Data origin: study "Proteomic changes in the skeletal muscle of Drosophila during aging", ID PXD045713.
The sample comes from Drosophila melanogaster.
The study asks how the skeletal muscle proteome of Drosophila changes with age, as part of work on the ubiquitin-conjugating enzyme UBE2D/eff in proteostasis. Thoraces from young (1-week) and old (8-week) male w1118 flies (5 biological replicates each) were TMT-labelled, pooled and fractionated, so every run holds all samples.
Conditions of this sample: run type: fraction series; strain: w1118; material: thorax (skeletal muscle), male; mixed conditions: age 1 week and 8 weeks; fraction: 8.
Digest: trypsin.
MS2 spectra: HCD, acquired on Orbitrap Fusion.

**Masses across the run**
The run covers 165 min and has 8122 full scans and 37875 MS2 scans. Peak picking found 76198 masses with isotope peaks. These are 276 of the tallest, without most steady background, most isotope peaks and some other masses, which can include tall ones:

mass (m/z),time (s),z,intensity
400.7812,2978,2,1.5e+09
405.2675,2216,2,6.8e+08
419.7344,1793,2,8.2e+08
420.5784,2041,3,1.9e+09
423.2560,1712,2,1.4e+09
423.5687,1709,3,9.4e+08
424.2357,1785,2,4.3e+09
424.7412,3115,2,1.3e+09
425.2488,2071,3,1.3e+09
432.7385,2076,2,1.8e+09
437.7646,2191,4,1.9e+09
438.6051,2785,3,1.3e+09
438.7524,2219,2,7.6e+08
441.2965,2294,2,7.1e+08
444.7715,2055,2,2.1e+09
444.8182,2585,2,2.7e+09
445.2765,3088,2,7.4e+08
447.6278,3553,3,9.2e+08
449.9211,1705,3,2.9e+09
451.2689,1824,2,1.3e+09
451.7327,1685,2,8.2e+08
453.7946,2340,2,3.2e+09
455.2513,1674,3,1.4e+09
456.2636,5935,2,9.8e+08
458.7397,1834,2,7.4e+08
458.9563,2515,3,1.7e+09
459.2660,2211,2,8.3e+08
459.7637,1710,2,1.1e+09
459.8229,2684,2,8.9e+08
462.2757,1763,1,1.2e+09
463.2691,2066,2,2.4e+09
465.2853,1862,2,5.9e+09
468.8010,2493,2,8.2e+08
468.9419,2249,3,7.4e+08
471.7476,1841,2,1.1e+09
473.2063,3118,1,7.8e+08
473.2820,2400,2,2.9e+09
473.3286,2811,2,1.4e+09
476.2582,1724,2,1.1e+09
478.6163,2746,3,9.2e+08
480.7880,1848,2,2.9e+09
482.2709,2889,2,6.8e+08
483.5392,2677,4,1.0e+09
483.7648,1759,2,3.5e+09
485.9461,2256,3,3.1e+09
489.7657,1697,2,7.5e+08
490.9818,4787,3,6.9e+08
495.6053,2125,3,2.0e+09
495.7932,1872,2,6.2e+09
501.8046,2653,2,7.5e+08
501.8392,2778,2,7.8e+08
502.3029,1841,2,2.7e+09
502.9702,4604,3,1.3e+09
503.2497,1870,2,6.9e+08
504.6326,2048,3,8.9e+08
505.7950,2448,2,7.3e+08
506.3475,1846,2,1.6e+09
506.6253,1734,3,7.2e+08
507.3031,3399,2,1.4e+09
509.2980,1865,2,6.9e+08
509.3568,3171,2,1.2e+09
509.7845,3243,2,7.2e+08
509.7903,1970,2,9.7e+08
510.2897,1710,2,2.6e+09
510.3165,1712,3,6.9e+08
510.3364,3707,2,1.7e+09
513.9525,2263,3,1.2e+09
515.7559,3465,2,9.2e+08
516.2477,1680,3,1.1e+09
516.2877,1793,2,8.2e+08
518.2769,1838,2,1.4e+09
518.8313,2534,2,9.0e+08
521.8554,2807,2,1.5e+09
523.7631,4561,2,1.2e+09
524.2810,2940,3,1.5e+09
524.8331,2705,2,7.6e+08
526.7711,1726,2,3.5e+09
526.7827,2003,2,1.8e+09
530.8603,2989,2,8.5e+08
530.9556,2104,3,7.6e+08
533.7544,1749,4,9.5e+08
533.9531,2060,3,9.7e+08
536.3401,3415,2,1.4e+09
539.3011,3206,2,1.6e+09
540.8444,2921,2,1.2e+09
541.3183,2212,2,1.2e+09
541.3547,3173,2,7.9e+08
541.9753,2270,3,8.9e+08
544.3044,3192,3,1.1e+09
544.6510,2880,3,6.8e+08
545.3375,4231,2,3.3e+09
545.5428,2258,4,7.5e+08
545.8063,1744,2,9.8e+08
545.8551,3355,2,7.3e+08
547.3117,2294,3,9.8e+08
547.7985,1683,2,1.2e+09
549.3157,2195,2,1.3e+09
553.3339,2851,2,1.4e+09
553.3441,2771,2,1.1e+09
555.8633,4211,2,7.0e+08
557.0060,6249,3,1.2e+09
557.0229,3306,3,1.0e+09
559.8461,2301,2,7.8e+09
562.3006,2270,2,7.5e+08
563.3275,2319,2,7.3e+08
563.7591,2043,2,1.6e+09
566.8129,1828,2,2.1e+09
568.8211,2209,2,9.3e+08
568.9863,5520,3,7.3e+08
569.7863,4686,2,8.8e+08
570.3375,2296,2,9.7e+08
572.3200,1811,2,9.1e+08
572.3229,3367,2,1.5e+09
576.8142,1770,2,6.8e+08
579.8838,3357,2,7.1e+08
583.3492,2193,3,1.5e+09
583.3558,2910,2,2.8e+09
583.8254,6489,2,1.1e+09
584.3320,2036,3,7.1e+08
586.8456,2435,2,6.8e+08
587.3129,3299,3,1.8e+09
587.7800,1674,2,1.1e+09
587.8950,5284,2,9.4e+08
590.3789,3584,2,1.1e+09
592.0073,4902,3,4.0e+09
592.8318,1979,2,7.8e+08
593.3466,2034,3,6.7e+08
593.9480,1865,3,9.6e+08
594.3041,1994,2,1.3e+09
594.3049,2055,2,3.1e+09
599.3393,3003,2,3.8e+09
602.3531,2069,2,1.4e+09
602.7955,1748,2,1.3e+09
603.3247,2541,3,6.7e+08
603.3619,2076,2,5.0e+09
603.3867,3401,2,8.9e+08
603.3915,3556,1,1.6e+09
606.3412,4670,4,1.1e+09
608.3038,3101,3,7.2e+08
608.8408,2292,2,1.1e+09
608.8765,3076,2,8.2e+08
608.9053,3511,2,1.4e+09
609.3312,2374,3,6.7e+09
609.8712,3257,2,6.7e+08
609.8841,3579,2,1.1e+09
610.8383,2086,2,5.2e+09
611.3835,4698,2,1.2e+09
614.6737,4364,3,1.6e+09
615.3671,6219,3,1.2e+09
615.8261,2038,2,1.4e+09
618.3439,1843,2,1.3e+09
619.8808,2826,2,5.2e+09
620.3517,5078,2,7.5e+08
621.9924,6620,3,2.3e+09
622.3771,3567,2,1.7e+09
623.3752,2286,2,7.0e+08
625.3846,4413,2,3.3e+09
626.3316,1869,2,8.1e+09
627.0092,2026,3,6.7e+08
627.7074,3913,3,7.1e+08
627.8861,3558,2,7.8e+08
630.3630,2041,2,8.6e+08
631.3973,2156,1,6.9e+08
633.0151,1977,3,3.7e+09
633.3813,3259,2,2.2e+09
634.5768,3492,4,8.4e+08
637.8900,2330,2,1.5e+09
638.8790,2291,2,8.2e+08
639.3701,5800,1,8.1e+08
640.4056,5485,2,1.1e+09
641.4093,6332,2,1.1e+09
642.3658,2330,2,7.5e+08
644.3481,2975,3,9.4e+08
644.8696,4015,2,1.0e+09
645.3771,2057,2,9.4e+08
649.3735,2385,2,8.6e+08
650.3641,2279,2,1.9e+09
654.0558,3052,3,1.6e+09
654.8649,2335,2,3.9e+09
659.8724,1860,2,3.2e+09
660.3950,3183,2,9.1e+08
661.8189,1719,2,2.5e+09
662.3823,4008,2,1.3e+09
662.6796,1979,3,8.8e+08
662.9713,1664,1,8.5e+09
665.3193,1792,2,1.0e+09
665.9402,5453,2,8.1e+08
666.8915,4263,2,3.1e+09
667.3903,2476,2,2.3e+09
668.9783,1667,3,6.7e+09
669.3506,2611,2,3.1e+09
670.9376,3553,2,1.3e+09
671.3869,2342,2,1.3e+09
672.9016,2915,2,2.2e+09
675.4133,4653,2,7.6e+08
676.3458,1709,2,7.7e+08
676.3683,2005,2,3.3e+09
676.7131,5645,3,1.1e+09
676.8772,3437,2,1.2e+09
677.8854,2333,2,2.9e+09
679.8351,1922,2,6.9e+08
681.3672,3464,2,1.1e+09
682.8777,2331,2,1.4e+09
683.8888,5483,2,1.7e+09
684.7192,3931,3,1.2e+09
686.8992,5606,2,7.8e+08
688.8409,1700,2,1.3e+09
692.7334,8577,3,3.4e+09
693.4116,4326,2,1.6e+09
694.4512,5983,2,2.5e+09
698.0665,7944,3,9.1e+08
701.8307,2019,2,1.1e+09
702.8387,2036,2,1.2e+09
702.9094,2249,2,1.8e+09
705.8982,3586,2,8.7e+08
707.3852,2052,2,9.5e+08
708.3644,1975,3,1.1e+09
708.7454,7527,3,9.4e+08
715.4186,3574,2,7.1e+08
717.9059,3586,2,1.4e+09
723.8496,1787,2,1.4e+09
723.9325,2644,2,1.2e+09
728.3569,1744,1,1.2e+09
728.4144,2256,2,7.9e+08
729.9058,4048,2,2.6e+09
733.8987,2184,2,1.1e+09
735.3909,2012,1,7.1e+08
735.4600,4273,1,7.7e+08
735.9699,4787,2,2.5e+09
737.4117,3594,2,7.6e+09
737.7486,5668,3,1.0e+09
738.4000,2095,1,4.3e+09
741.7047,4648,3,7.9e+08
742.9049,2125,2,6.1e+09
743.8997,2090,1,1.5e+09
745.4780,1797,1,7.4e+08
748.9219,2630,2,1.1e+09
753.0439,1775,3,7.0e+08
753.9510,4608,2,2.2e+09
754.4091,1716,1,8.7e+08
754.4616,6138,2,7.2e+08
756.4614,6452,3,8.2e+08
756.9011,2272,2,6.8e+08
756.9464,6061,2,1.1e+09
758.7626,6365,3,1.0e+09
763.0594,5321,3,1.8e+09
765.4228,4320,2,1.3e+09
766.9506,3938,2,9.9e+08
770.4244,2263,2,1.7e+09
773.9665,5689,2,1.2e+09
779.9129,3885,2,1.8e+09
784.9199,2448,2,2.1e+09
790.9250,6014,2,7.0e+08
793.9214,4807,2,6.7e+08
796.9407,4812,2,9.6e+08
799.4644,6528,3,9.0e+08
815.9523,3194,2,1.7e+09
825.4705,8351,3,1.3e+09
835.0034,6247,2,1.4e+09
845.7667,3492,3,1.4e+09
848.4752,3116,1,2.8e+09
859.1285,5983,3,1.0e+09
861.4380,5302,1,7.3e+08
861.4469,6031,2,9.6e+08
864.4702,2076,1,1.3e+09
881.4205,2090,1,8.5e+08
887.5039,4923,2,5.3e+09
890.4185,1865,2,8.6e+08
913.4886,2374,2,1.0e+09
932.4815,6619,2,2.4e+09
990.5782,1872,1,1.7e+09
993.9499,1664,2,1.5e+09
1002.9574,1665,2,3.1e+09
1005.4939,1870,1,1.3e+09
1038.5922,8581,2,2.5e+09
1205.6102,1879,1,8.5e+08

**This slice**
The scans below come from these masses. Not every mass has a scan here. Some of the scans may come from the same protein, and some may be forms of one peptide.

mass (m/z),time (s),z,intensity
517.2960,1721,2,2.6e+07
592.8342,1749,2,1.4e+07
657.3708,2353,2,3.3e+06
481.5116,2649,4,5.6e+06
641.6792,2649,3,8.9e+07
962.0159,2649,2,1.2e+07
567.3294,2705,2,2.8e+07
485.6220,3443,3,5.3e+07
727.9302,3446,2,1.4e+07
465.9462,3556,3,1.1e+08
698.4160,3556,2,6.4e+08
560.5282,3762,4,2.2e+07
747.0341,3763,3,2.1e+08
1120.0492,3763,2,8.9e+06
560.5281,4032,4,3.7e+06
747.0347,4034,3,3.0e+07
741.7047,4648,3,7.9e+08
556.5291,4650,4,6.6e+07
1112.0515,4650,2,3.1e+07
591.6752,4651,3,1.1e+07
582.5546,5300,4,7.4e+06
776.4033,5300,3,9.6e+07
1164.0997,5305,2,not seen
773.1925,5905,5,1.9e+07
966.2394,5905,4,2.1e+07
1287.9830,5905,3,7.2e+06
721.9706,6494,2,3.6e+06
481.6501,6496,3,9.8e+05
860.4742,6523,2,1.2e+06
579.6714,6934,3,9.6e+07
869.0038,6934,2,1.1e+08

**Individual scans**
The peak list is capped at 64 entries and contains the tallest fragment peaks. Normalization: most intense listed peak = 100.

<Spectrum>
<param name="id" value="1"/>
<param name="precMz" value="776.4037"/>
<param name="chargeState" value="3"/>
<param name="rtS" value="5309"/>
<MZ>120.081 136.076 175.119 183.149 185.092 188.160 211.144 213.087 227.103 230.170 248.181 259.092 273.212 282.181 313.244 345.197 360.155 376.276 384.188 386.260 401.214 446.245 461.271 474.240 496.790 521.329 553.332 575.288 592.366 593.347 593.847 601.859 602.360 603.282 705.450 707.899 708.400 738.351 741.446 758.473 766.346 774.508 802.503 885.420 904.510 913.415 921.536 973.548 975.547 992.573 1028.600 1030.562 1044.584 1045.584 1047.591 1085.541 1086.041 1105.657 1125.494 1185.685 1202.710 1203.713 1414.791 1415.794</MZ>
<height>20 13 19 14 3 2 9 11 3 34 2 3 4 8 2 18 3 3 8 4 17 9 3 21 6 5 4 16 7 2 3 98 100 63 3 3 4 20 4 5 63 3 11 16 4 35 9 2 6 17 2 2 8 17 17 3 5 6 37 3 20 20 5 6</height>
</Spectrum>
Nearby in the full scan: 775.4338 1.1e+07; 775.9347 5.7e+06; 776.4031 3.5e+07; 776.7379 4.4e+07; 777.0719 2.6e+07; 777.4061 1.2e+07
Top candidate: (tmt)-DEEYFPDPLAYK(tmt)PER
Conf.: very strong
Fragment assignments:
120.081,immonium F
136.076,immonium Y
175.119,y1
183.149,internal PL-28
185.092,internal PD-28
211.144,internal PL
213.087,internal PD
227.103,internal PE
230.170,intact tag
259.092,internal EE
282.181,internal PLA
345.197,b1
360.155,internal FPD
384.188,y3-17
401.214,y3
446.245,a2
461.271,y5^2+
474.240,b2
496.790,y6^2+
521.329,internal YK(tmt)
553.332,y7^2+
575.288,a3
592.366,internal AYK(tmt)
593.347,y8-17^2+
593.847,y8-17^2+ iso1
601.859,y8^2+
602.360,y8^2+ iso1
603.282,b3
705.450,internal LAYK(tmt)
707.899,y10^2+
708.400,y10^2+ iso1
738.351,a4
741.446,y4-17
758.473,y4
766.346,b4
802.503,internal PLAYK(tmt)
885.420,a5
904.510,y5-17
913.415,b5
921.536,y5
975.547,y6-17
992.573,y6
1105.657,y7
1125.494,b7
1185.685,y8-17
1202.710,y8
1203.713,y8 iso1
1414.791,y10
1415.794,y10 iso1

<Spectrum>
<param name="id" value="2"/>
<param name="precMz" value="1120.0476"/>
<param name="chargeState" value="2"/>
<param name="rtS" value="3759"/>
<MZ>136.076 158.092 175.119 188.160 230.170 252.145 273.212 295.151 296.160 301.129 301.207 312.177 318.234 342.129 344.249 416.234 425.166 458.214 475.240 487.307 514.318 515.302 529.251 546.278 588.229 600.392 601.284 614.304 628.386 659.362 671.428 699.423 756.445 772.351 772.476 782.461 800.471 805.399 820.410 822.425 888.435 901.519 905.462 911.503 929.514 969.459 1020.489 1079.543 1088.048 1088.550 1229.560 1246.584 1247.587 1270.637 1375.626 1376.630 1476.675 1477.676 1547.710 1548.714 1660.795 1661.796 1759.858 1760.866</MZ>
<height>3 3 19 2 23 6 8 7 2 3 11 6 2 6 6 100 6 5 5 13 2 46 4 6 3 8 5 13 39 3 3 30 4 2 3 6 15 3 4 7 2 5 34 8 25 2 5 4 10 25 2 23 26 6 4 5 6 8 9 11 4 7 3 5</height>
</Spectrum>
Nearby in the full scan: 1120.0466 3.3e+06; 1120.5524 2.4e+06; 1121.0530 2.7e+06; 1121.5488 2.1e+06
Top candidate: (tmt)-ADVLATEPEDM(ox)YIAYHR
Conf.: very strong
Fragment assignments:
136.076,immonium Y
158.092,y1-17
175.119,y1
230.170,intact tag
273.212,a1
295.151,y2-17
301.129,internal YH
301.207,b1
312.177,y2
342.129,internal PED
416.234,b2
458.214,y3-17
475.240,y3
487.307,a3
515.302,b3
529.251,y4-17
546.278,y4
600.392,a4
628.386,b4
659.362,y5
671.428,a5
699.423,b5
772.476,a6
782.461,b6-18
800.471,b6
805.399,y6-17
822.425,y6
901.519,a7
905.462,y7-64
911.503,b7-18
929.514,b7
969.459,y7
1020.489,y8-64
1088.048,parent-64^2+
1088.550,parent-64^2+ iso1
1246.584,y10-64
1247.587,y10-64 iso1
1270.637,b10
1375.626,y11-64
1376.630,y11-64 iso1
1476.675,y12-64
1477.676,y12-64 iso1
1547.710,y13-64
1548.714,y13-64 iso1
1660.795,y14-64
1661.796,y14-64 iso1
1759.858,y15-64
1760.866,y15-64 iso1

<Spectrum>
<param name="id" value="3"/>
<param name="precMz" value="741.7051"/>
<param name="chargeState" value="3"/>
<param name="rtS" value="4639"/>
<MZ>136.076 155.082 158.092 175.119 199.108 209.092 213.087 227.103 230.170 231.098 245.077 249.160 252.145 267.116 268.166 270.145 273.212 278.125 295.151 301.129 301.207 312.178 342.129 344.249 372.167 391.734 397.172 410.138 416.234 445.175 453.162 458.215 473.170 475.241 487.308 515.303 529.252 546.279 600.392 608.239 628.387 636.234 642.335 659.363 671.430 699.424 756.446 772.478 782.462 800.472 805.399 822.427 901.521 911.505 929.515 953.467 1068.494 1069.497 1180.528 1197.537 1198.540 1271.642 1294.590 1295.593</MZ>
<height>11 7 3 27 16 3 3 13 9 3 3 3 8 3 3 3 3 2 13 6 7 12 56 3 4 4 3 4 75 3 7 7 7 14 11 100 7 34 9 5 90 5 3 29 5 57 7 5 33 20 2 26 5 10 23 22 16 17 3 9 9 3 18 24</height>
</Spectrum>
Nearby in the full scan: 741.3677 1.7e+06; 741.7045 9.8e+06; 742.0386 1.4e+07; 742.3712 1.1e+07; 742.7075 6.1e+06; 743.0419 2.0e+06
Compared with scan 2, this peptide measures about 15.99 Da lighter. Recurring here: scan 2's b6, b7, y1, y2, y3, y4, y5 and y6. Moved by the same mass: scan 2's y7 to 953.467.
Top candidate: (tmt)-ADVLATEPEDMYIAYHR
Conf.: very strong
Fragment assignments:
136.076,immonium Y
158.092,y1-17
175.119,y1
199.108,internal EP-28
209.092,internal EP-18
213.087,internal TE-18
227.103,internal EP
230.170,intact tag
231.098,internal TE
245.077,internal ED
273.212,a1
295.151,y2-17
301.129,internal YH
301.207,b1
312.178,y2
342.129,internal PED
372.167,internal AYH
410.138,internal DMY
416.234,b2
458.215,y3-17
473.170,internal PEDM
475.241,y3
487.308,a3
515.303,b3
529.252,y4-17
546.279,y4
600.392,a4
628.387,b4
636.234,internal PEDMY
642.335,y5-17
659.363,y5
671.430,a5
699.424,b5
772.478,a6
782.462,b6-18
800.472,b6
805.399,y6-17
822.427,y6
901.521,a7
911.505,b7-18
929.515,b7
953.467,y7
1068.494,y8
1069.497,y8 iso1
1197.537,y9
1198.540,y9 iso1
1294.590,y10
1295.593,y10 iso1

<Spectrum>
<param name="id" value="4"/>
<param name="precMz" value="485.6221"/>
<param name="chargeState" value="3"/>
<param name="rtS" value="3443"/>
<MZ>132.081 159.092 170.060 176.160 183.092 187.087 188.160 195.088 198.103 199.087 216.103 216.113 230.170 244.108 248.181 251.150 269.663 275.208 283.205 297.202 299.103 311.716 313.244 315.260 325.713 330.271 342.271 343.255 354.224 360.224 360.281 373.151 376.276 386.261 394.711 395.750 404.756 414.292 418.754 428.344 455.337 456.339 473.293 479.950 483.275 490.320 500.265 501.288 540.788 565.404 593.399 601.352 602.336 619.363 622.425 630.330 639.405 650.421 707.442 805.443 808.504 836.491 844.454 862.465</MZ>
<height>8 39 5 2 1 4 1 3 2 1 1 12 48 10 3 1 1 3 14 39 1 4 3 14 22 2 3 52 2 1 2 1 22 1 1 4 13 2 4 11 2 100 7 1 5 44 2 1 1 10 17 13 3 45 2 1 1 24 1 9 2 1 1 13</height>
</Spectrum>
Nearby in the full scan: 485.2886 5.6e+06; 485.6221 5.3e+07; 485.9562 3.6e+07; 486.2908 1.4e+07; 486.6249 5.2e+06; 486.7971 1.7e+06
Top candidate: (tmt)-LLHGWENK(tmt)
Conf.: very strong
Fragment assignments:
159.092,immonium W
195.088,internal HG
216.113,internal GW-28
230.170,intact tag
244.108,internal GW
251.150,internal LH
297.202,b3^2+
315.260,a1
325.713,b4^2+
343.255,b1
373.151,internal GWE
376.276,y1
394.711,y4-17^2+
418.754,b5^2+
428.344,a2
456.339,b2
473.293,y2-17
479.950,parent-17^3+
483.275,b6^2+
490.320,y2
500.265,y6^2+
565.404,a3
593.399,b3
601.352,y3-18
602.336,y3-17
619.363,y3
622.425,a4
650.421,b4
805.443,y4
808.504,a5
836.491,b5
844.454,y5-18
862.465,y5

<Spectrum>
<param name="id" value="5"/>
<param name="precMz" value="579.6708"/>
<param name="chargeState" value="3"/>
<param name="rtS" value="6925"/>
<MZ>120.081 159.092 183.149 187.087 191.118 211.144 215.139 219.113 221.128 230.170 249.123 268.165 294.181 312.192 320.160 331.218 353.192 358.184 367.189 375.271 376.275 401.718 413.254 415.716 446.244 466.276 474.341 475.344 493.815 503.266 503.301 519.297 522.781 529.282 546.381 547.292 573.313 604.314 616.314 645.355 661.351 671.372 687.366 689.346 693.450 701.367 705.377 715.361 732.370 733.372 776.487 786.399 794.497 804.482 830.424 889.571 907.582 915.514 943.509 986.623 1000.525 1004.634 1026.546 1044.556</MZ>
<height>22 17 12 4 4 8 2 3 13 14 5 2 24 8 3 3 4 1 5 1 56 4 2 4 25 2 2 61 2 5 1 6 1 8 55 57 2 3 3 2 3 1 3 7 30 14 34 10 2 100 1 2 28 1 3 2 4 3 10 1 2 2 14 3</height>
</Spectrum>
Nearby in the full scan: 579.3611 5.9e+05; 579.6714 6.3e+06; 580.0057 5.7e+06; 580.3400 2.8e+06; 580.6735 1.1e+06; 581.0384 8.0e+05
Top candidate: (tmt)-TDTWPLTFAVK(tmt)
Conf.: very strong
Fragment assignments:
120.081,immonium F
159.092,immonium W
183.149,internal PL-28
191.118,internal FA-28
211.144,internal PL
215.139,internal LT
219.113,internal FA
221.128,internal TF-28
230.170,intact tag
249.123,internal TF
294.181,internal PLT-18
312.192,internal PLT
320.160,internal TFA
331.218,b1
376.275,y1
446.244,b2
475.344,y2
493.815,y7-18^2+
519.297,a3
529.282,b3-18
546.381,y3
547.292,b3
693.450,y4
705.377,a4
715.361,b4-18
733.372,b4
776.487,y5-18
794.497,y5
830.424,b5
889.571,y6-18
907.582,y6
915.514,a6
943.509,b6
986.623,y7-18
1004.634,y7
1026.546,b7-18
1044.556,b7

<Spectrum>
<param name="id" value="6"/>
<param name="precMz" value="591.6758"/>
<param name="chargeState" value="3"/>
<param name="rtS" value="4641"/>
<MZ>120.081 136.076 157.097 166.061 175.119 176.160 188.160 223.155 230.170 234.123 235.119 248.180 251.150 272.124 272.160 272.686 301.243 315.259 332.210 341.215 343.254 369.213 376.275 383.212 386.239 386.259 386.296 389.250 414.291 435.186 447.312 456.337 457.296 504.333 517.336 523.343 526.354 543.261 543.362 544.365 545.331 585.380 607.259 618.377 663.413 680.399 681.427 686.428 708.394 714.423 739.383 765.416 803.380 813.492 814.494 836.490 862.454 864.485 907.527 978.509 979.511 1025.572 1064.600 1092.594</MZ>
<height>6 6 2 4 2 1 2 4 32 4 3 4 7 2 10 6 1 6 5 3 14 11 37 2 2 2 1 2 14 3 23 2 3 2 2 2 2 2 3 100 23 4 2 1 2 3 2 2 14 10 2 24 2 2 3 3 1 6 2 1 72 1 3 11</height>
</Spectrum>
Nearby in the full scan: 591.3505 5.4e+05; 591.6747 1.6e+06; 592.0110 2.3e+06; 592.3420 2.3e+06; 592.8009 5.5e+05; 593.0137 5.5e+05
Top candidate: (tmt)-LAMYGVDLHPAK(tmt)
Conf.: very strong
Fragment assignments:
136.076,immonium Y
157.097,internal GV
223.155,internal LH-28
230.170,intact tag
235.119,internal HP
251.150,internal LH
272.124,internal GVD
272.686,y3^2+
315.259,a1
341.215,y4^2+
343.254,b1
376.275,y1
386.296,a2
414.291,b2
435.186,internal YGVD
447.312,y2
517.336,a3
526.354,y3-18
544.365,y3
545.331,b3
663.413,y4-18
680.399,a4
681.427,y4
708.394,b4
765.416,b5
836.490,a6
864.485,b6
979.511,b7
1064.600,a8
1092.594,b8

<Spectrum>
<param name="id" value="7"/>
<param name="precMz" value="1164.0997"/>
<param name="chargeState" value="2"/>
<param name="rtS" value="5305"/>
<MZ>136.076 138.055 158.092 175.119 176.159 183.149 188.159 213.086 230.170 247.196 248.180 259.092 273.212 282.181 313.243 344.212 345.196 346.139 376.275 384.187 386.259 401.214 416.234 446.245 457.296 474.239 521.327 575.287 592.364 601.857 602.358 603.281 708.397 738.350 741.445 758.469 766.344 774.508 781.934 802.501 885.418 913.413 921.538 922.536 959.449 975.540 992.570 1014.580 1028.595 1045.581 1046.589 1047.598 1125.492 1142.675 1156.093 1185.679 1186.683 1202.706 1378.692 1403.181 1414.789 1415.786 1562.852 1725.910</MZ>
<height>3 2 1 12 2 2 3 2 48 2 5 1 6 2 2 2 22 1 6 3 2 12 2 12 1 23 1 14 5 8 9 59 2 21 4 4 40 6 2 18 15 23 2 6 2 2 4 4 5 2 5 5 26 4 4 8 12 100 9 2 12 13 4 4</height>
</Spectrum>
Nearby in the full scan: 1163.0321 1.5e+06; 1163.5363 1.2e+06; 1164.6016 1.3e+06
Same neutral mass as scan 1, in a different charge state and at about the same time. Shared peaks include scan 1's y1, y3, y4, y5, y6, y8, y8^2+ and y10.
Top candidate: (tmt)-DEEYFPDPLAYK(tmt)PER
Conf.: very strong
Fragment assignments:
136.076,immonium Y
158.092,y1-17
175.119,y1
213.086,internal PD
230.170,intact tag
259.092,internal EE
282.181,internal PLA
345.196,b1
384.187,y3-17
401.214,y3
446.245,a2
474.239,b2
521.327,internal YK(tmt)
575.287,a3
592.364,internal AYK(tmt)
601.857,y8^2+
602.358,y8^2+ iso1
603.281,b3
738.350,a4
741.445,y4-17
758.469,y4
766.344,b4
802.501,internal PLAYK(tmt)
885.418,a5
913.413,b5
921.538,y5
975.540,y6-17
992.570,y6
1125.492,b7
1185.679,y8-17
1186.683,y8-17 iso1
1202.706,y8
1414.789,y10
1415.786,y10 iso1

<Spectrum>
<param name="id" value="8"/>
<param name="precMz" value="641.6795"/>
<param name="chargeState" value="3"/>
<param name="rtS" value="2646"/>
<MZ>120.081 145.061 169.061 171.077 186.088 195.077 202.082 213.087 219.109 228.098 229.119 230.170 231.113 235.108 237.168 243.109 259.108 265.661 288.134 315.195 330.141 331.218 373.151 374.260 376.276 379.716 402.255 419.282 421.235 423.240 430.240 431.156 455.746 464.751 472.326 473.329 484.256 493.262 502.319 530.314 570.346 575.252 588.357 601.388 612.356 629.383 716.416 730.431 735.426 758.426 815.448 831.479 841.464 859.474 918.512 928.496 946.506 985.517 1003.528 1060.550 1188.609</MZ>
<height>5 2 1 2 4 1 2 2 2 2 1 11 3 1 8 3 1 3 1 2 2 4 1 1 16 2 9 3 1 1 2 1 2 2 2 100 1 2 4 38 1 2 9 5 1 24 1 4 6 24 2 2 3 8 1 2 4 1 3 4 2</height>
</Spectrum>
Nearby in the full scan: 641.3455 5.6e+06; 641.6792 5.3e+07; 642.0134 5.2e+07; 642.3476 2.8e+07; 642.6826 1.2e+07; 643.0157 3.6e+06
Top candidate: (tmt)-TAQVETSGGQFDPK(tmt)
Conf.: very strong
Fragment assignments:
120.081,immonium F
145.061,internal SG
186.088,internal GQ
202.082,internal SGG
213.087,internal DP
229.119,internal VE
230.170,intact tag
237.168,y2^2+
243.109,internal GGQ
330.141,internal SGGQ
331.218,b1
374.260,a2
376.276,y1
402.255,b2
423.240,y5-18^2+
473.329,y2
502.319,a3
530.314,b3
570.346,y3-18
588.357,y3
601.388,a4
612.356,b4-17
629.383,b4
730.431,a5
735.426,y4
758.426,b5
831.479,a6
841.464,b6-18
859.474,b6
918.512,a7
928.496,b7-18
946.506,b7
985.517,b8-18
1003.528,b8
1060.550,b9
1188.609,b10

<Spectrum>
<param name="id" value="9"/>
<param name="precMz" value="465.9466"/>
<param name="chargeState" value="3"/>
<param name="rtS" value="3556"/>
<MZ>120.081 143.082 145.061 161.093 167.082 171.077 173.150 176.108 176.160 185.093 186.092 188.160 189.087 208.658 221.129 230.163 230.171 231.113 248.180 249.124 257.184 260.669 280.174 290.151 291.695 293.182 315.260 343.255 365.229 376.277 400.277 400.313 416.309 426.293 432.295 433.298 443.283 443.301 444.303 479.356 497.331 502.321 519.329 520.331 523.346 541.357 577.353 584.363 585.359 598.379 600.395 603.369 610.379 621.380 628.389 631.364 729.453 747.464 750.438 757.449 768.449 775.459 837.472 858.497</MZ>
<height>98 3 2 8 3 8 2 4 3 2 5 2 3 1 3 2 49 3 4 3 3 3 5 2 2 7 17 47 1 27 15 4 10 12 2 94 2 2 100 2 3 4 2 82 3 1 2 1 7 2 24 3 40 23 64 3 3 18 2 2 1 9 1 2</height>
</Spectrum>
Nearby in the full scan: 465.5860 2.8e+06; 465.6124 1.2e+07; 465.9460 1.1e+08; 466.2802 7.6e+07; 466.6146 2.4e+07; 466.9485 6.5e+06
Top candidate: (tmt)-LTPSFTSGK(tmt)
Conf.: very strong
Fragment assignments:
120.081,immonium F
145.061,internal SG
161.093,internal TS-28
167.082,internal PS-18
171.077,internal TS-18
185.093,internal PS
189.087,internal TS
221.129,internal FT-28
230.171,intact tag
231.113,internal FT-18
249.124,internal FT
260.669,y3^2+
315.260,a1
343.255,b1
376.277,y1
416.309,a2
426.293,b2-18
433.298,y2
444.303,b2
502.321,y3-18
520.331,y3
523.346,b3-18
541.357,b3
600.395,a4
603.369,y4-18
610.379,b4-18
621.380,y4
628.389,b4
747.464,a5
750.438,y5-18
757.449,b5-18
768.449,y5
775.459,b5
837.472,y6-18
858.497,b6-18

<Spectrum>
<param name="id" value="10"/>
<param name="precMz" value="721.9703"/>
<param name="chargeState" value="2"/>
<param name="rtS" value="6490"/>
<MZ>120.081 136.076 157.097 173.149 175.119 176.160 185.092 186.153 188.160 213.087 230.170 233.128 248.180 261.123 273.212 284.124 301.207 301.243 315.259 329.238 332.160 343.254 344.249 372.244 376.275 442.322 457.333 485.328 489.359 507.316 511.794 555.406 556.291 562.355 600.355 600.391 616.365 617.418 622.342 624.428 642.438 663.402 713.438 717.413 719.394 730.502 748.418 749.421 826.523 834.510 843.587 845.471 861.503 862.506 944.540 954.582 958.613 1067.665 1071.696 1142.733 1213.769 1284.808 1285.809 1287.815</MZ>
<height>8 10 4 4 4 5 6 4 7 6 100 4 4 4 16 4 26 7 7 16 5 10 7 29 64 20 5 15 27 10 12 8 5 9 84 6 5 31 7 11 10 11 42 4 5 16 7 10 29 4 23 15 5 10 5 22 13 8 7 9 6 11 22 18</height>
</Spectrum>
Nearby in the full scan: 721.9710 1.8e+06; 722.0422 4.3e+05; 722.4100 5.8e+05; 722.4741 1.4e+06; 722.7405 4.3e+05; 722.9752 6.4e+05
Top candidate: (tmt)-AALDLIQLK(tmt)
Conf.: very strong
Fragment assignments:
230.170,intact tag
273.212,a1
301.207,b1
344.249,a2
372.244,b2
376.275,y1
457.333,a3
485.328,b3
489.359,y2
600.355,b4
600.391,y3-17
617.418,y3
713.438,b5
730.502,y4
826.523,b6
843.587,y5
954.582,b7
958.613,y6
1067.665,b8
1071.696,y7
1142.733,y8

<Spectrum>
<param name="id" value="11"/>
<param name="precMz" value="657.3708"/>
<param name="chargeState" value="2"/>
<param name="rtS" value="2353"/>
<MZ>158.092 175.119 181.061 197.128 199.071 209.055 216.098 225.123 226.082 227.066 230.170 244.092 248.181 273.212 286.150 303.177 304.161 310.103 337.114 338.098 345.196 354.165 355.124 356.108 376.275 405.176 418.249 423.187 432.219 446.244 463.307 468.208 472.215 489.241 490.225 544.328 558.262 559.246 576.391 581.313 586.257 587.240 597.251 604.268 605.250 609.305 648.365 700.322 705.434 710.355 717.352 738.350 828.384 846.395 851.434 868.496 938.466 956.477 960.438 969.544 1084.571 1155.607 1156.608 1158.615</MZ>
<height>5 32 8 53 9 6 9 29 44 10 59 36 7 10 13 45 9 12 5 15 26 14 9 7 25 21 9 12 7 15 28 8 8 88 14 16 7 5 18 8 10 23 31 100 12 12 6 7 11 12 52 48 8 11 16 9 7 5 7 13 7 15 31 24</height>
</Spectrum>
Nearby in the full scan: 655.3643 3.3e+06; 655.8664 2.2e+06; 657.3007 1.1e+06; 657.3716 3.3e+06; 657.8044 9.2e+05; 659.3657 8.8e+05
Top candidate: (tmt)-DTYEISK(tmt)
Conf.: very strong
Fragment assignments:
230.170,intact tag
345.196,b1
376.275,y1
418.249,a2
446.244,b2
463.307,y2
576.391,y3
581.313,a3
609.305,b3
648.365,parent-18^2+
705.434,y4
710.355,a4
738.350,b4
851.434,b5
868.496,y5
938.466,b6
969.544,y6

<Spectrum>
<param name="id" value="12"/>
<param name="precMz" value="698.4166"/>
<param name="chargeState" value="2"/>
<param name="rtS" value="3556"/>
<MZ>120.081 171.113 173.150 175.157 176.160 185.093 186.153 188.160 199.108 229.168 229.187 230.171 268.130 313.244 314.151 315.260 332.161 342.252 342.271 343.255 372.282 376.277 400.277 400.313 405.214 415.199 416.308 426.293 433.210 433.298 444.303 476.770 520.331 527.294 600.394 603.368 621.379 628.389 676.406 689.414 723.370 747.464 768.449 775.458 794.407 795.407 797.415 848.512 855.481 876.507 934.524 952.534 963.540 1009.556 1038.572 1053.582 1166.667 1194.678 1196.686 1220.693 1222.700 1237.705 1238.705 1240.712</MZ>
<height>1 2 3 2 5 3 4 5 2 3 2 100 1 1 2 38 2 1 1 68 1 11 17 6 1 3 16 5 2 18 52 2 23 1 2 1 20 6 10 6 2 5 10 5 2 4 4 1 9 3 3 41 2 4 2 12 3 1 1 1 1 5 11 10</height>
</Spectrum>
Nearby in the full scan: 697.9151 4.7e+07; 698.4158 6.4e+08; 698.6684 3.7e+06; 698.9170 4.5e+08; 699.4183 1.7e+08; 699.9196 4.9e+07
The same neutral mass as scan 9, in a different charge state and at about the same time. Shared peaks include that scan's b2, b4, b5, y1, y2, y3, y4 and y5.
Top candidate: (tmt)-LTPSFTSGK(tmt)
Conf.: very strong
Fragment assignments:
120.081,immonium F
171.113,internal TP-28
185.093,internal PS
199.108,internal TP
230.171,intact tag
314.151,internal PSF-18
315.260,a1
332.161,internal PSF
343.255,b1
376.277,y1
416.308,a2
426.293,b2-18
433.210,internal TPSF
433.298,y2
444.303,b2
476.770,y7^2+
520.331,y3
527.294,y8^2+
600.394,a4
603.368,y4-18
621.379,y4
628.389,b4
689.414,parent-18^2+
747.464,a5
768.449,y5
775.458,b5
848.512,a6
855.481,y6
876.507,b6
934.524,y7-18
952.534,y7
963.540,b7
1053.582,y8

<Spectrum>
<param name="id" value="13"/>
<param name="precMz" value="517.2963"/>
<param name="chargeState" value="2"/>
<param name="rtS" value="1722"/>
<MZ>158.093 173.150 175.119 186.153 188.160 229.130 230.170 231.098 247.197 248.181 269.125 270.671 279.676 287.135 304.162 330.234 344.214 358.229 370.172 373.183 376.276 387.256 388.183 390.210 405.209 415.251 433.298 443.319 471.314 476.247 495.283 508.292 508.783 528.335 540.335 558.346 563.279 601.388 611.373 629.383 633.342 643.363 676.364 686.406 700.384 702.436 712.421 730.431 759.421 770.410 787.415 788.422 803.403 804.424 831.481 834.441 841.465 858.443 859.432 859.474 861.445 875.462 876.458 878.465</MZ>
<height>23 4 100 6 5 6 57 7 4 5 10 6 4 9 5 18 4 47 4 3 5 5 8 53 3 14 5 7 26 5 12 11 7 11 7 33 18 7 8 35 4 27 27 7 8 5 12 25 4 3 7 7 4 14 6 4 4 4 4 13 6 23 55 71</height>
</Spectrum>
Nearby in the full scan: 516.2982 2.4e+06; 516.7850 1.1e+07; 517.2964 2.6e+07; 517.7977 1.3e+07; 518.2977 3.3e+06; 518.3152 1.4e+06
Top candidate: (tmt)-QISATER
Conf.: strong
Other possibilities: (tmt)-QLSATER, very weak
Leucine and isoleucine cannot be told apart here.
Fragment assignments (first sequence):
158.093,y1-17
175.119,y1
230.170,intact tag
231.098,internal TE
287.135,y2-17
304.162,y2
330.234,a1
358.229,b1
388.183,y3-17
405.209,y3
443.319,a2
471.314,b2
476.247,y4
508.292,parent-18^2+
508.783,parent-17^2+
540.335,b3-18
558.346,b3
563.279,y5
601.388,a4
611.373,b4-18
629.383,b4
676.364,y6
702.436,a5
712.421,b5-18
730.431,b5
831.481,a6
841.465,b6-18
859.474,b6

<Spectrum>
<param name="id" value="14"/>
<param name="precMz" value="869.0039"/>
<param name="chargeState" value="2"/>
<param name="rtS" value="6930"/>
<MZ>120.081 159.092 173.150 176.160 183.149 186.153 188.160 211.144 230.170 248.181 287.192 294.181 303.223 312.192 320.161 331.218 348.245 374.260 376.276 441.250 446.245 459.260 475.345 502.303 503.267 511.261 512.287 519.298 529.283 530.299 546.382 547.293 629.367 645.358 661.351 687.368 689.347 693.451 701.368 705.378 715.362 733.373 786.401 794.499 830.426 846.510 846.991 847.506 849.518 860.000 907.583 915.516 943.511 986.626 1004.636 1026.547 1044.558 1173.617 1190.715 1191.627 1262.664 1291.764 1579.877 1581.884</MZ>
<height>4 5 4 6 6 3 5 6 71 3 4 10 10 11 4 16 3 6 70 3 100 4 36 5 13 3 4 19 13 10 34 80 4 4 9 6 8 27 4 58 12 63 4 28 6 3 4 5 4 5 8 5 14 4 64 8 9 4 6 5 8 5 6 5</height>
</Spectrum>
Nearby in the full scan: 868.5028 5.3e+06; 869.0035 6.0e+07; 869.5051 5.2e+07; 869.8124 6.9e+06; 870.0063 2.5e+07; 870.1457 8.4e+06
The same neutral mass as scan 5, at another charge and at about the same time. Recurring here: scan 5's b7, y1, y2, y3, y4, y5, y6 and y7.
Top candidate: (tmt)-TDTWPLTFAVK(tmt)
Conf.: very strong
Fragment assignments:
120.081,immonium F
159.092,immonium W
183.149,internal PL-28
211.144,internal PL
230.170,intact tag
294.181,internal PLT-18
303.223,a1
312.192,internal PLT
320.161,internal TFA
331.218,b1
376.276,y1
446.245,b2
459.260,internal PLTF
475.345,y2
519.298,a3
529.283,b3-18
530.299,internal PLTFA
546.382,y3
547.293,b3
629.367,internal PLTFAV
693.451,y4
705.378,a4
715.362,b4-18
733.373,b4
794.499,y5
830.426,b5
860.000,parent-18^2+
907.583,y6
915.516,a6
943.511,b6
986.626,y7-18
1004.636,y7
1026.547,b7-18
1044.558,b7
1173.617,b8-18
1190.715,y8
1191.627,b8
1262.664,b9
1291.764,y9

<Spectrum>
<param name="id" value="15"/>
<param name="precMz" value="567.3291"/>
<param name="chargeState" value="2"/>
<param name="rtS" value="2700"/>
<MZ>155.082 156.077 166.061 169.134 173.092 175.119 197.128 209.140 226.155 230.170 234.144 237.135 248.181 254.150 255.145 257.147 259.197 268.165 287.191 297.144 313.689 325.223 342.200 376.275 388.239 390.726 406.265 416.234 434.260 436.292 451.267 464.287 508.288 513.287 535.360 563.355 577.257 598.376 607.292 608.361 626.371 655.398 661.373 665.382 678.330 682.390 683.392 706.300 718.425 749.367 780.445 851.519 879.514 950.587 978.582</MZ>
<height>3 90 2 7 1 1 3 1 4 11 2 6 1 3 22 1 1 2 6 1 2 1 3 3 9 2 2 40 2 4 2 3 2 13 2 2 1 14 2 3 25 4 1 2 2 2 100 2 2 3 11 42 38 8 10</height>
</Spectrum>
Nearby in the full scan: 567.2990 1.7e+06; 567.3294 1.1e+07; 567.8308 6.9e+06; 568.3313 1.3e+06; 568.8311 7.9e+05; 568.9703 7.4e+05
Top candidate: (tmt)-GEPLGPVVH
Conf.: very strong
Fragment assignments:
155.082,internal GP
156.077,y1
169.134,internal PV-28
197.128,internal PV
230.170,intact tag
237.135,y2-18
254.150,internal GPV
255.145,y2
259.197,a1
268.165,internal PLG
287.191,b1
388.239,a2
416.234,b2
451.267,y4
464.287,internal PLGPV
508.288,y5
513.287,b3
563.355,internal PLGPVV
598.376,a4
608.361,b4-18
626.371,b4
655.398,a5
665.382,b5-18
683.392,b5
718.425,y7
780.445,b6
851.519,a7
879.514,b7
950.587,a8
978.582,b8

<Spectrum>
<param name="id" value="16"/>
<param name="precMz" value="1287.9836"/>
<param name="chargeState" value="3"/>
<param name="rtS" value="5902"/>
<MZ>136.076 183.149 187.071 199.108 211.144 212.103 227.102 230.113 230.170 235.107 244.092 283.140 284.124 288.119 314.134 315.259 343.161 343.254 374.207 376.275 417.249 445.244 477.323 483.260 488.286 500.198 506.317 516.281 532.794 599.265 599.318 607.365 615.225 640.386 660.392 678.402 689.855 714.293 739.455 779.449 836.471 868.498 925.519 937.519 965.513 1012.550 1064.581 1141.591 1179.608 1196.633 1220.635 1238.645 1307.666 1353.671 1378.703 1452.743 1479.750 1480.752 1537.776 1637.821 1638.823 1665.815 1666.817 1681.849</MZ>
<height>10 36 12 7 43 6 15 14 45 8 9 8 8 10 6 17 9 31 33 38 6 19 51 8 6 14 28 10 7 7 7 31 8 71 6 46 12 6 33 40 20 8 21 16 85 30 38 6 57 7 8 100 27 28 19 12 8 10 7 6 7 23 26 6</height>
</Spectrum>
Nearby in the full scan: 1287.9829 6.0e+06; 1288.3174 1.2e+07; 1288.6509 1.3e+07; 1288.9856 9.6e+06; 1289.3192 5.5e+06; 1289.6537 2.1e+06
Top candidate: (tmt)-IYTATGEVDQATGEPLYAATQVDPESGEVYTK(tmt)
Conf.: very strong
Fragment assignments:
136.076,immonium Y
183.149,internal PL-28
187.071,internal GE
199.108,internal EP-28
211.144,internal PL
212.103,internal TQ-18
227.102,internal EP
230.113,internal TQ
230.170,intact tag
235.107,internal YA
244.092,internal DQ
284.124,internal GEP
288.119,internal TGE
314.134,internal PES
315.259,a1
343.161,internal VDQ
343.254,b1
374.207,internal PLY
376.275,y1
445.244,internal PLYA
477.323,y2
500.198,internal PESGE
506.317,b2
516.281,internal PLYAA
599.265,internal PESGEV
607.365,b3
640.386,y3
660.392,b4-18
678.402,b4
739.455,y4
779.449,b5
836.471,b6
868.498,y5
925.519,y6
937.519,a7
965.513,b7
1012.550,y7
1064.581,b8
1141.591,y8
1179.608,b9
1220.635,y9-18
1238.645,y9
1307.666,b10
1353.671,y10
1378.703,b11
1452.743,y11
1479.750,b12
1480.752,b12 iso1
1637.821,a14
1638.823,a14 iso1
1665.815,b14
1666.817,b14 iso1
1681.849,y13

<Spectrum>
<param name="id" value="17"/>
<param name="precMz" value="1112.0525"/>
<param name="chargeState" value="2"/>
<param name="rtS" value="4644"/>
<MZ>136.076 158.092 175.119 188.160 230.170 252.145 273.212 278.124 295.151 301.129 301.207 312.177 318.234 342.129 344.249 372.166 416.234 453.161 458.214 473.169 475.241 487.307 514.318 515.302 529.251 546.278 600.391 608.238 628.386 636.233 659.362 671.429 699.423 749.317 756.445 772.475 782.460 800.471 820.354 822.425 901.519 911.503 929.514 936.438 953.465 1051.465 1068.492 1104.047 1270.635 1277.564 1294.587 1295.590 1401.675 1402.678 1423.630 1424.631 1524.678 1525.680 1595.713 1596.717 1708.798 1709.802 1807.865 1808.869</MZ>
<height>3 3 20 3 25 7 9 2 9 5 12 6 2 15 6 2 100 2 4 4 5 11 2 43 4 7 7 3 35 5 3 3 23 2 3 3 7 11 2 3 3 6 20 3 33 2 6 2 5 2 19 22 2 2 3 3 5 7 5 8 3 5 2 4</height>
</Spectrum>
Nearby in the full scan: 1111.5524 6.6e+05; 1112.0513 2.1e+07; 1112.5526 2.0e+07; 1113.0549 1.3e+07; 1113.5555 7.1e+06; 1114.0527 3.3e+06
The same neutral mass as scan 3, at another charge and at about the same time. Recurring here: that scan's y2, y3, y4, y5, y6, y7, y8 and y10.
Top candidate: (tmt)-ADVLATEPEDMYIAYHR
Conf.: very strong
Fragment assignments:
136.076,immonium Y
158.092,y1-17
175.119,y1
230.170,intact tag
273.212,a1
295.151,y2-17
301.129,internal YH
301.207,b1
312.177,y2
342.129,internal PED
372.166,internal AYH
416.234,b2
458.214,y3-17
473.169,internal PEDM
475.241,y3
487.307,a3
515.302,b3
529.251,y4-17
546.278,y4
600.391,a4
628.386,b4
636.233,internal PEDMY
659.362,y5
671.429,a5
699.423,b5
749.317,internal PEDMYI
772.475,a6
782.460,b6-18
800.471,b6
822.425,y6
901.519,a7
911.503,b7-18
929.514,b7
936.438,y7-17
953.465,y7
1051.465,y8-17
1068.492,y8
1270.635,b10
1277.564,y10-17
1294.587,y10
1295.590,y10 iso1
1401.675,b11
1402.678,b11 iso1
1423.630,y11
1424.631,y11 iso1
1524.678,y12
1525.680,y12 iso1
1595.713,y13
1596.717,y13 iso1
1708.798,y14
1709.802,y14 iso1
1807.865,y15
1808.869,y15 iso1

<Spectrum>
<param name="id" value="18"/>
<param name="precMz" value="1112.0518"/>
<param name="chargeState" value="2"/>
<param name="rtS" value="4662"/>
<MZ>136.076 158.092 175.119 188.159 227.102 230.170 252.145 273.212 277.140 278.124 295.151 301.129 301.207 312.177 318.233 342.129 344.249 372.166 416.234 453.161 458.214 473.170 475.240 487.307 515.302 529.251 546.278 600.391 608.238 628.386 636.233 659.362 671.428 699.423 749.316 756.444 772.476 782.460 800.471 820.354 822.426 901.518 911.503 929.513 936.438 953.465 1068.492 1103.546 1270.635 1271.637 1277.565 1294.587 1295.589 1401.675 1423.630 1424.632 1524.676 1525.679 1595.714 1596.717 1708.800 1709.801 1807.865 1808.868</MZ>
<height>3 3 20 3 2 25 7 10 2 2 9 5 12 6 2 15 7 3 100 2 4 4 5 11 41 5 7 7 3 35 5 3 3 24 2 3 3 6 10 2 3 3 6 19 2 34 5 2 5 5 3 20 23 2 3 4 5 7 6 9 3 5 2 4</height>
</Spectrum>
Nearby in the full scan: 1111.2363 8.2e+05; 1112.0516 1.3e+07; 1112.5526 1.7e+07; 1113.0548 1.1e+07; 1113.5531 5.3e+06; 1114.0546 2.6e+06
The same precursor as scan 17 and at about the same time. Shared peaks include that scan's y7, y8, y10, y11, y12, y13, y14 and y15.
Top candidate: (tmt)-ADVLATEPEDMYIAYHR
Conf.: very strong
Fragment assignments:
136.076,immonium Y
158.092,y1-17
175.119,y1
227.102,internal EP
230.170,intact tag
273.212,a1
295.151,y2-17
301.129,internal YH
301.207,b1
312.177,y2
342.129,internal PED
372.166,internal AYH
416.234,b2
458.214,y3-17
473.170,internal PEDM
475.240,y3
487.307,a3
515.302,b3
529.251,y4-17
546.278,y4
600.391,a4
628.386,b4
636.233,internal PEDMY
659.362,y5
671.428,a5
699.423,b5
749.316,internal PEDMYI
772.476,a6
782.460,b6-18
800.471,b6
822.426,y6
901.518,a7
911.503,b7-18
929.513,b7
936.438,y7-17
953.465,y7
1068.492,y8
1103.546,parent-17^2+
1270.635,b10
1271.637,b10 iso1
1277.565,y10-17
1294.587,y10
1295.589,y10 iso1
1401.675,b11
1423.630,y11
1424.632,y11 iso1
1524.676,y12
1525.679,y12 iso1
1595.714,y13
1596.717,y13 iso1
1708.800,y14
1709.801,y14 iso1
1807.865,y15
1808.868,y15 iso1

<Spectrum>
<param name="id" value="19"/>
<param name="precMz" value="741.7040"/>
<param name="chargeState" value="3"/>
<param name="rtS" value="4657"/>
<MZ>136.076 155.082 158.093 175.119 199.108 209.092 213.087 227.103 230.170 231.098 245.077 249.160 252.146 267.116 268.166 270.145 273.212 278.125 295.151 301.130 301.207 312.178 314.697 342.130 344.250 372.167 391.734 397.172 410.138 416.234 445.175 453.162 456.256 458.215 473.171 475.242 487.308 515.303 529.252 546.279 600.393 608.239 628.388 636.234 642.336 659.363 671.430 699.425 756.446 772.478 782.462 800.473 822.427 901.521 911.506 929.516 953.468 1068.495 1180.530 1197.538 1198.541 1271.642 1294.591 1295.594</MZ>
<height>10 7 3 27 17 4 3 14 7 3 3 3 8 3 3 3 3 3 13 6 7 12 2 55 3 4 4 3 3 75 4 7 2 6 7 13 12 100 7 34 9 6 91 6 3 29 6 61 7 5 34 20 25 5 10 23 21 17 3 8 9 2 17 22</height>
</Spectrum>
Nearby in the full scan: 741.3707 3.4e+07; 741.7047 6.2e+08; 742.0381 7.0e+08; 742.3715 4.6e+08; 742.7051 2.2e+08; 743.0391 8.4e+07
The same neutral mass as scan 17, at another charge and at about the same time. The peaks in common include that scan's y2, y3, y4, y5, y6, y7, y8 and y10.
Top candidate: (tmt)-ADVLATEPEDMYIAYHR
Conf.: very strong
Fragment assignments:
136.076,immonium Y
158.093,y1-17
175.119,y1
199.108,internal EP-28
209.092,internal EP-18
213.087,internal TE-18
227.103,internal EP
230.170,intact tag
231.098,internal TE
245.077,internal ED
273.212,a1
295.151,y2-17
301.130,internal YH
301.207,b1
312.178,y2
342.130,internal PED
372.167,internal AYH
410.138,internal DMY
416.234,b2
458.215,y3-17
473.171,internal PEDM
475.242,y3
487.308,a3
515.303,b3
529.252,y4-17
546.279,y4
600.393,a4
628.388,b4
636.234,internal PEDMY
642.336,y5-17
659.363,y5
671.430,a5
699.425,b5
772.478,a6
782.462,b6-18
800.473,b6
822.427,y6
901.521,a7
911.506,b7-18
929.516,b7
953.468,y7
1068.495,y8
1197.538,y9
1198.541,y9 iso1
1294.591,y10
1295.594,y10 iso1

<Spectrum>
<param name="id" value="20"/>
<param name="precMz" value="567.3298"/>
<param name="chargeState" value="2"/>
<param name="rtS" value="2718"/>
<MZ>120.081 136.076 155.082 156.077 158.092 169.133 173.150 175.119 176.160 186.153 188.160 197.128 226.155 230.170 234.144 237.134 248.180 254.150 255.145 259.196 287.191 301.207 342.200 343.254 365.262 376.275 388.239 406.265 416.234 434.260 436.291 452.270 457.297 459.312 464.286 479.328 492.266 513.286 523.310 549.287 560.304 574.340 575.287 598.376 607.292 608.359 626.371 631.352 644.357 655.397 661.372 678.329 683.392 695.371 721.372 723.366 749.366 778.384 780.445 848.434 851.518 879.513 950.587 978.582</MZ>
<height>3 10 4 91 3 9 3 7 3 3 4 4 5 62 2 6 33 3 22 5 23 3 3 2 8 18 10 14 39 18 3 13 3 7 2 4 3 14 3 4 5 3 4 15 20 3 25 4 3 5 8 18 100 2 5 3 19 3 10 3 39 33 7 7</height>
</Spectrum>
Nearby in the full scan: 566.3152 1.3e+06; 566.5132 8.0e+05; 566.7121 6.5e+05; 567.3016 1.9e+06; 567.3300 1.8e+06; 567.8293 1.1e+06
The same precursor as scan 15 and at about the same time. Recurring here: that scan's b3, b4, b5, b6, b7, b8, y1 and y2.
Top candidate: (tmt)-GEPLGPVVH
Conf.: very strong
Fragment assignments:
155.082,internal GP
156.077,y1
169.133,internal PV-28
197.128,internal PV
230.170,intact tag
237.134,y2-18
254.150,internal GPV
255.145,y2
259.196,a1
287.191,b1
388.239,a2
416.234,b2
464.286,internal PLGPV
513.286,b3
598.376,a4
608.359,b4-18
626.371,b4
655.397,a5
683.392,b5
780.445,b6
851.518,a7
879.513,b7
950.587,a8
978.582,b8

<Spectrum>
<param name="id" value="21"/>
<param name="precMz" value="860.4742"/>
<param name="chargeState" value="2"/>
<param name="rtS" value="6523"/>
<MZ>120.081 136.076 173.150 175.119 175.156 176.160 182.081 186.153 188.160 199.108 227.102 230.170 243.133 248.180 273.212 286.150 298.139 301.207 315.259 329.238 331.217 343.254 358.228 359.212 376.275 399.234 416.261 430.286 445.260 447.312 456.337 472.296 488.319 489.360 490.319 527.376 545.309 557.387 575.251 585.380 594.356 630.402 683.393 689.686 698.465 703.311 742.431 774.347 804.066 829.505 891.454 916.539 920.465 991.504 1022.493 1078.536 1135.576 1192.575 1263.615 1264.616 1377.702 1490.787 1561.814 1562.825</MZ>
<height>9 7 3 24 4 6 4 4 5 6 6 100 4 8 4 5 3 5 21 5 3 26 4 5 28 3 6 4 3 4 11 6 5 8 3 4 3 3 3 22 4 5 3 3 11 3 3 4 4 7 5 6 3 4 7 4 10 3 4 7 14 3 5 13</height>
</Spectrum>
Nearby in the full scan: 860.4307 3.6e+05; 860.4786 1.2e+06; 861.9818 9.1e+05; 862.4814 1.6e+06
Top candidate: (tmt)-ILEIMSATSEIQR
Conf.: strong
Fragment assignments:
175.119,y1
230.170,intact tag
286.150,y2-17
315.259,a1
343.254,b1
399.234,y3-17
416.261,y3
456.337,b2
545.309,y4
557.387,a3
585.380,b3
698.465,b4
829.505,b5
891.454,y8
916.539,b6
1022.493,y9
1135.576,y10
1264.616,y11
1377.702,y12

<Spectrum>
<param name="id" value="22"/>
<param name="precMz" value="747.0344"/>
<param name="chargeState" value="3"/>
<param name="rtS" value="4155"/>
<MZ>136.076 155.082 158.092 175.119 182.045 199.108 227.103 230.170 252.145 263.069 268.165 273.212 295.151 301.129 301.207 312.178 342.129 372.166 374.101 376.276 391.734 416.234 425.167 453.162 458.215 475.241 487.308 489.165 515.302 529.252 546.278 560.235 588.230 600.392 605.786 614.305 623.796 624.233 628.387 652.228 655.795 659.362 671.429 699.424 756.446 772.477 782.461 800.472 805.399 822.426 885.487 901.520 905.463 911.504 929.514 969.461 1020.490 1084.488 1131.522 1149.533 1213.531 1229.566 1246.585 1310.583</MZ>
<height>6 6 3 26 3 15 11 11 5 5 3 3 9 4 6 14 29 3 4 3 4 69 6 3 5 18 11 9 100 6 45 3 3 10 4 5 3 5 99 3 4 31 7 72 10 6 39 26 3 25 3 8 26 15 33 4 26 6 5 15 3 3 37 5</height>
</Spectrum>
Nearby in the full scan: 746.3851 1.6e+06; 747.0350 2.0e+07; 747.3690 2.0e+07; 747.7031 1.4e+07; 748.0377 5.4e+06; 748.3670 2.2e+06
The same neutral mass as scan 2, at another charge, but 7 min later. The peaks in common include that scan's b7, y1, y2, y3, y4, y5, y6 and y7.
Top candidate: (tmt)-ADVLATEPEDM(ox)YIAYHR
Conf.: very strong
Fragment assignments:
136.076,immonium Y
158.092,y1-17
175.119,y1
199.108,internal EP-28
227.103,internal EP
230.170,intact tag
263.069,internal DM(ox)
273.212,a1
295.151,y2-17
301.129,internal YH
301.207,b1
312.178,y2
342.129,internal PED
372.166,internal AYH
416.234,b2
458.215,y3-17
475.241,y3
487.308,a3
489.165,internal PEDM(ox)
515.302,b3
529.252,y4-17
546.278,y4
600.392,a4
623.796,y10-64^2+
628.387,b4
652.228,internal PEDM(ox)Y
655.795,y10^2+
659.362,y5
671.429,a5
699.424,b5
772.477,a6
782.461,b6-18
800.472,b6
805.399,y6-17
822.426,y6
901.520,a7
905.463,y7-64
911.504,b7-18
929.514,b7
969.461,y7
1020.490,y8-64
1084.488,y8
1149.533,y9-64
1213.531,y9
1246.585,y10-64
1310.583,y10

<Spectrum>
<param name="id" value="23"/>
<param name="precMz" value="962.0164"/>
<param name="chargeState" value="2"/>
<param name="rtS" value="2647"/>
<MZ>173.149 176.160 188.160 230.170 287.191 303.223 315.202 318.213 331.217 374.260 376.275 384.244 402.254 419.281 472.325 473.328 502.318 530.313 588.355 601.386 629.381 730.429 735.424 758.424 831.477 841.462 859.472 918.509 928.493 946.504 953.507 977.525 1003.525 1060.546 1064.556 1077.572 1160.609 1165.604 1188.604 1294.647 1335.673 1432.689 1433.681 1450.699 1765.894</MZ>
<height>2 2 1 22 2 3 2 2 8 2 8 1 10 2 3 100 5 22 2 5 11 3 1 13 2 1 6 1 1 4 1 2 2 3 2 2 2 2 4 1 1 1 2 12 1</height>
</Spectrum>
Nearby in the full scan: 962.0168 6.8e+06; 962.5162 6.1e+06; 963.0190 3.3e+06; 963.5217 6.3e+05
Same neutral mass as scan 8, at another charge and at about the same time. The peaks in common include that scan's b7, b8, b9, b10, y1, y2, y3 and y4.
Top candidate: (tmt)-TAQVETSGGQFDPK(tmt)
Conf.: very strong
Fragment assignments:
230.170,intact tag
303.223,a1
331.217,b1
374.260,a2
376.275,y1
384.244,b2-18
402.254,b2
473.328,y2
502.318,a3
530.313,b3
588.355,y3
601.386,a4
629.381,b4
730.429,a5
735.424,y4
758.424,b5
831.477,a6
841.462,b6-18
859.472,b6
918.509,a7
928.493,b7-18
946.504,b7
953.507,parent-17^2+
977.525,y7
1003.525,b8
1060.546,b9
1064.556,y8
1160.609,a10
1165.604,y9
1188.604,b10
1294.647,y10
1335.673,b11
1432.689,b12-18
1433.681,b12-17
1450.699,b12

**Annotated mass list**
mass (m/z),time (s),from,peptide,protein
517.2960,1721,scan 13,(tmt)-QISATER,LP08340p (A9UNH0)
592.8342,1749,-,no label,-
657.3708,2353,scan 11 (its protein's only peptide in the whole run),(tmt)-DTYEISK(tmt),peng (rests on one peptide)
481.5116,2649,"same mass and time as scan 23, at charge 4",(tmt)-TAQVETSGGQFDPK(tmt),cora
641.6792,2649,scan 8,(tmt)-TAQVETSGGQFDPK(tmt),cora
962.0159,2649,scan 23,(tmt)-TAQVETSGGQFDPK(tmt),cora
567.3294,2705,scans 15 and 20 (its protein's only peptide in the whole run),(tmt)-GEPLGPVVH,l(3)neo7 (rests on one peptide)
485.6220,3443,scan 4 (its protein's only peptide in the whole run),(tmt)-LLHGWENK(tmt),CG8891 (rests on one peptide)
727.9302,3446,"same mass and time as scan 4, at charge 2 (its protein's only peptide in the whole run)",(tmt)-LLHGWENK(tmt),CG8891 (rests on one peptide)
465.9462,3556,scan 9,(tmt)-LTPSFTSGK(tmt),Cyp6d5
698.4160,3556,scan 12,(tmt)-LTPSFTSGK(tmt),Cyp6d5
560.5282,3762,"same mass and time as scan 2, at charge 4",(tmt)-ADVLATEPEDM(ox)YIAYHR,LP08340p (A9UNH0)
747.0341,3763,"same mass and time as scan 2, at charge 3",(tmt)-ADVLATEPEDM(ox)YIAYHR,LP08340p (A9UNH0)
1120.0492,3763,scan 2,(tmt)-ADVLATEPEDM(ox)YIAYHR,LP08340p (A9UNH0)
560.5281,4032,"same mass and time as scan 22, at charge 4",(tmt)-ADVLATEPEDM(ox)YIAYHR,LP08340p (A9UNH0)
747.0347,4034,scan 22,(tmt)-ADVLATEPEDM(ox)YIAYHR,LP08340p (A9UNH0)
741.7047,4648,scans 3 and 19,(tmt)-ADVLATEPEDMYIAYHR,LP08340p (A9UNH0)
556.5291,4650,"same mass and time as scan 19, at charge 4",(tmt)-ADVLATEPEDMYIAYHR,LP08340p (A9UNH0)
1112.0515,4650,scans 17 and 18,(tmt)-ADVLATEPEDMYIAYHR,LP08340p (A9UNH0)
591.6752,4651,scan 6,(tmt)-LAMYGVDLHPAK(tmt),cora
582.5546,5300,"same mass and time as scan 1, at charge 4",(tmt)-DEEYFPDPLAYK(tmt)PER,Cyp6d5
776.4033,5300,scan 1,(tmt)-DEEYFPDPLAYK(tmt)PER,Cyp6d5
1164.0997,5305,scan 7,(tmt)-DEEYFPDPLAYK(tmt)PER,Cyp6d5
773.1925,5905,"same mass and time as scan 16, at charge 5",(tmt)-IYTATGEVDQATGEPLYAATQVDPESGEVYTK(tmt),cora
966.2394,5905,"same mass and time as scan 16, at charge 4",(tmt)-IYTATGEVDQATGEPLYAATQVDPESGEVYTK(tmt),cora
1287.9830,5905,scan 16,(tmt)-IYTATGEVDQATGEPLYAATQVDPESGEVYTK(tmt),cora
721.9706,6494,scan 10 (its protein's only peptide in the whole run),(tmt)-AALDLIQLK(tmt),Cog2 (rests on one peptide)
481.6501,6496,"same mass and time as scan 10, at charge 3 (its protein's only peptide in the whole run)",(tmt)-AALDLIQLK(tmt),Cog2 (rests on one peptide)
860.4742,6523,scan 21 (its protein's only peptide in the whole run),(tmt)-ILEIMSATSEIQR,CG10912 protein (E1UI88) (rests on one peptide)
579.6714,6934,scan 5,(tmt)-TDTWPLTFAVK(tmt),cora
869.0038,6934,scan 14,(tmt)-TDTWPLTFAVK(tmt),cora

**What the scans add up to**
- Scans 1, 7, 9 and 12: 2 peptides of Probable cytochrome P450 6d5 (Cyp6d5, Q9VFP1). These scans cover residues 130-138 and 416-430 of its 508 residues.
- Scans 2, 3, 13, 17, 18, 19 and 22: 2 peptides of LP08340p (A9UNH0). These scans cover residues 81-97 and 174-180 of its 642 residues.
- Scans 5, 6, 8, 14, 16 and 23: 4 peptides of Protein 4.1 homolog (cora, Q9V8R9). These scans cover residues 99-109, 216-227, 1016-1029 and 1191-1222 of its 1698 residues.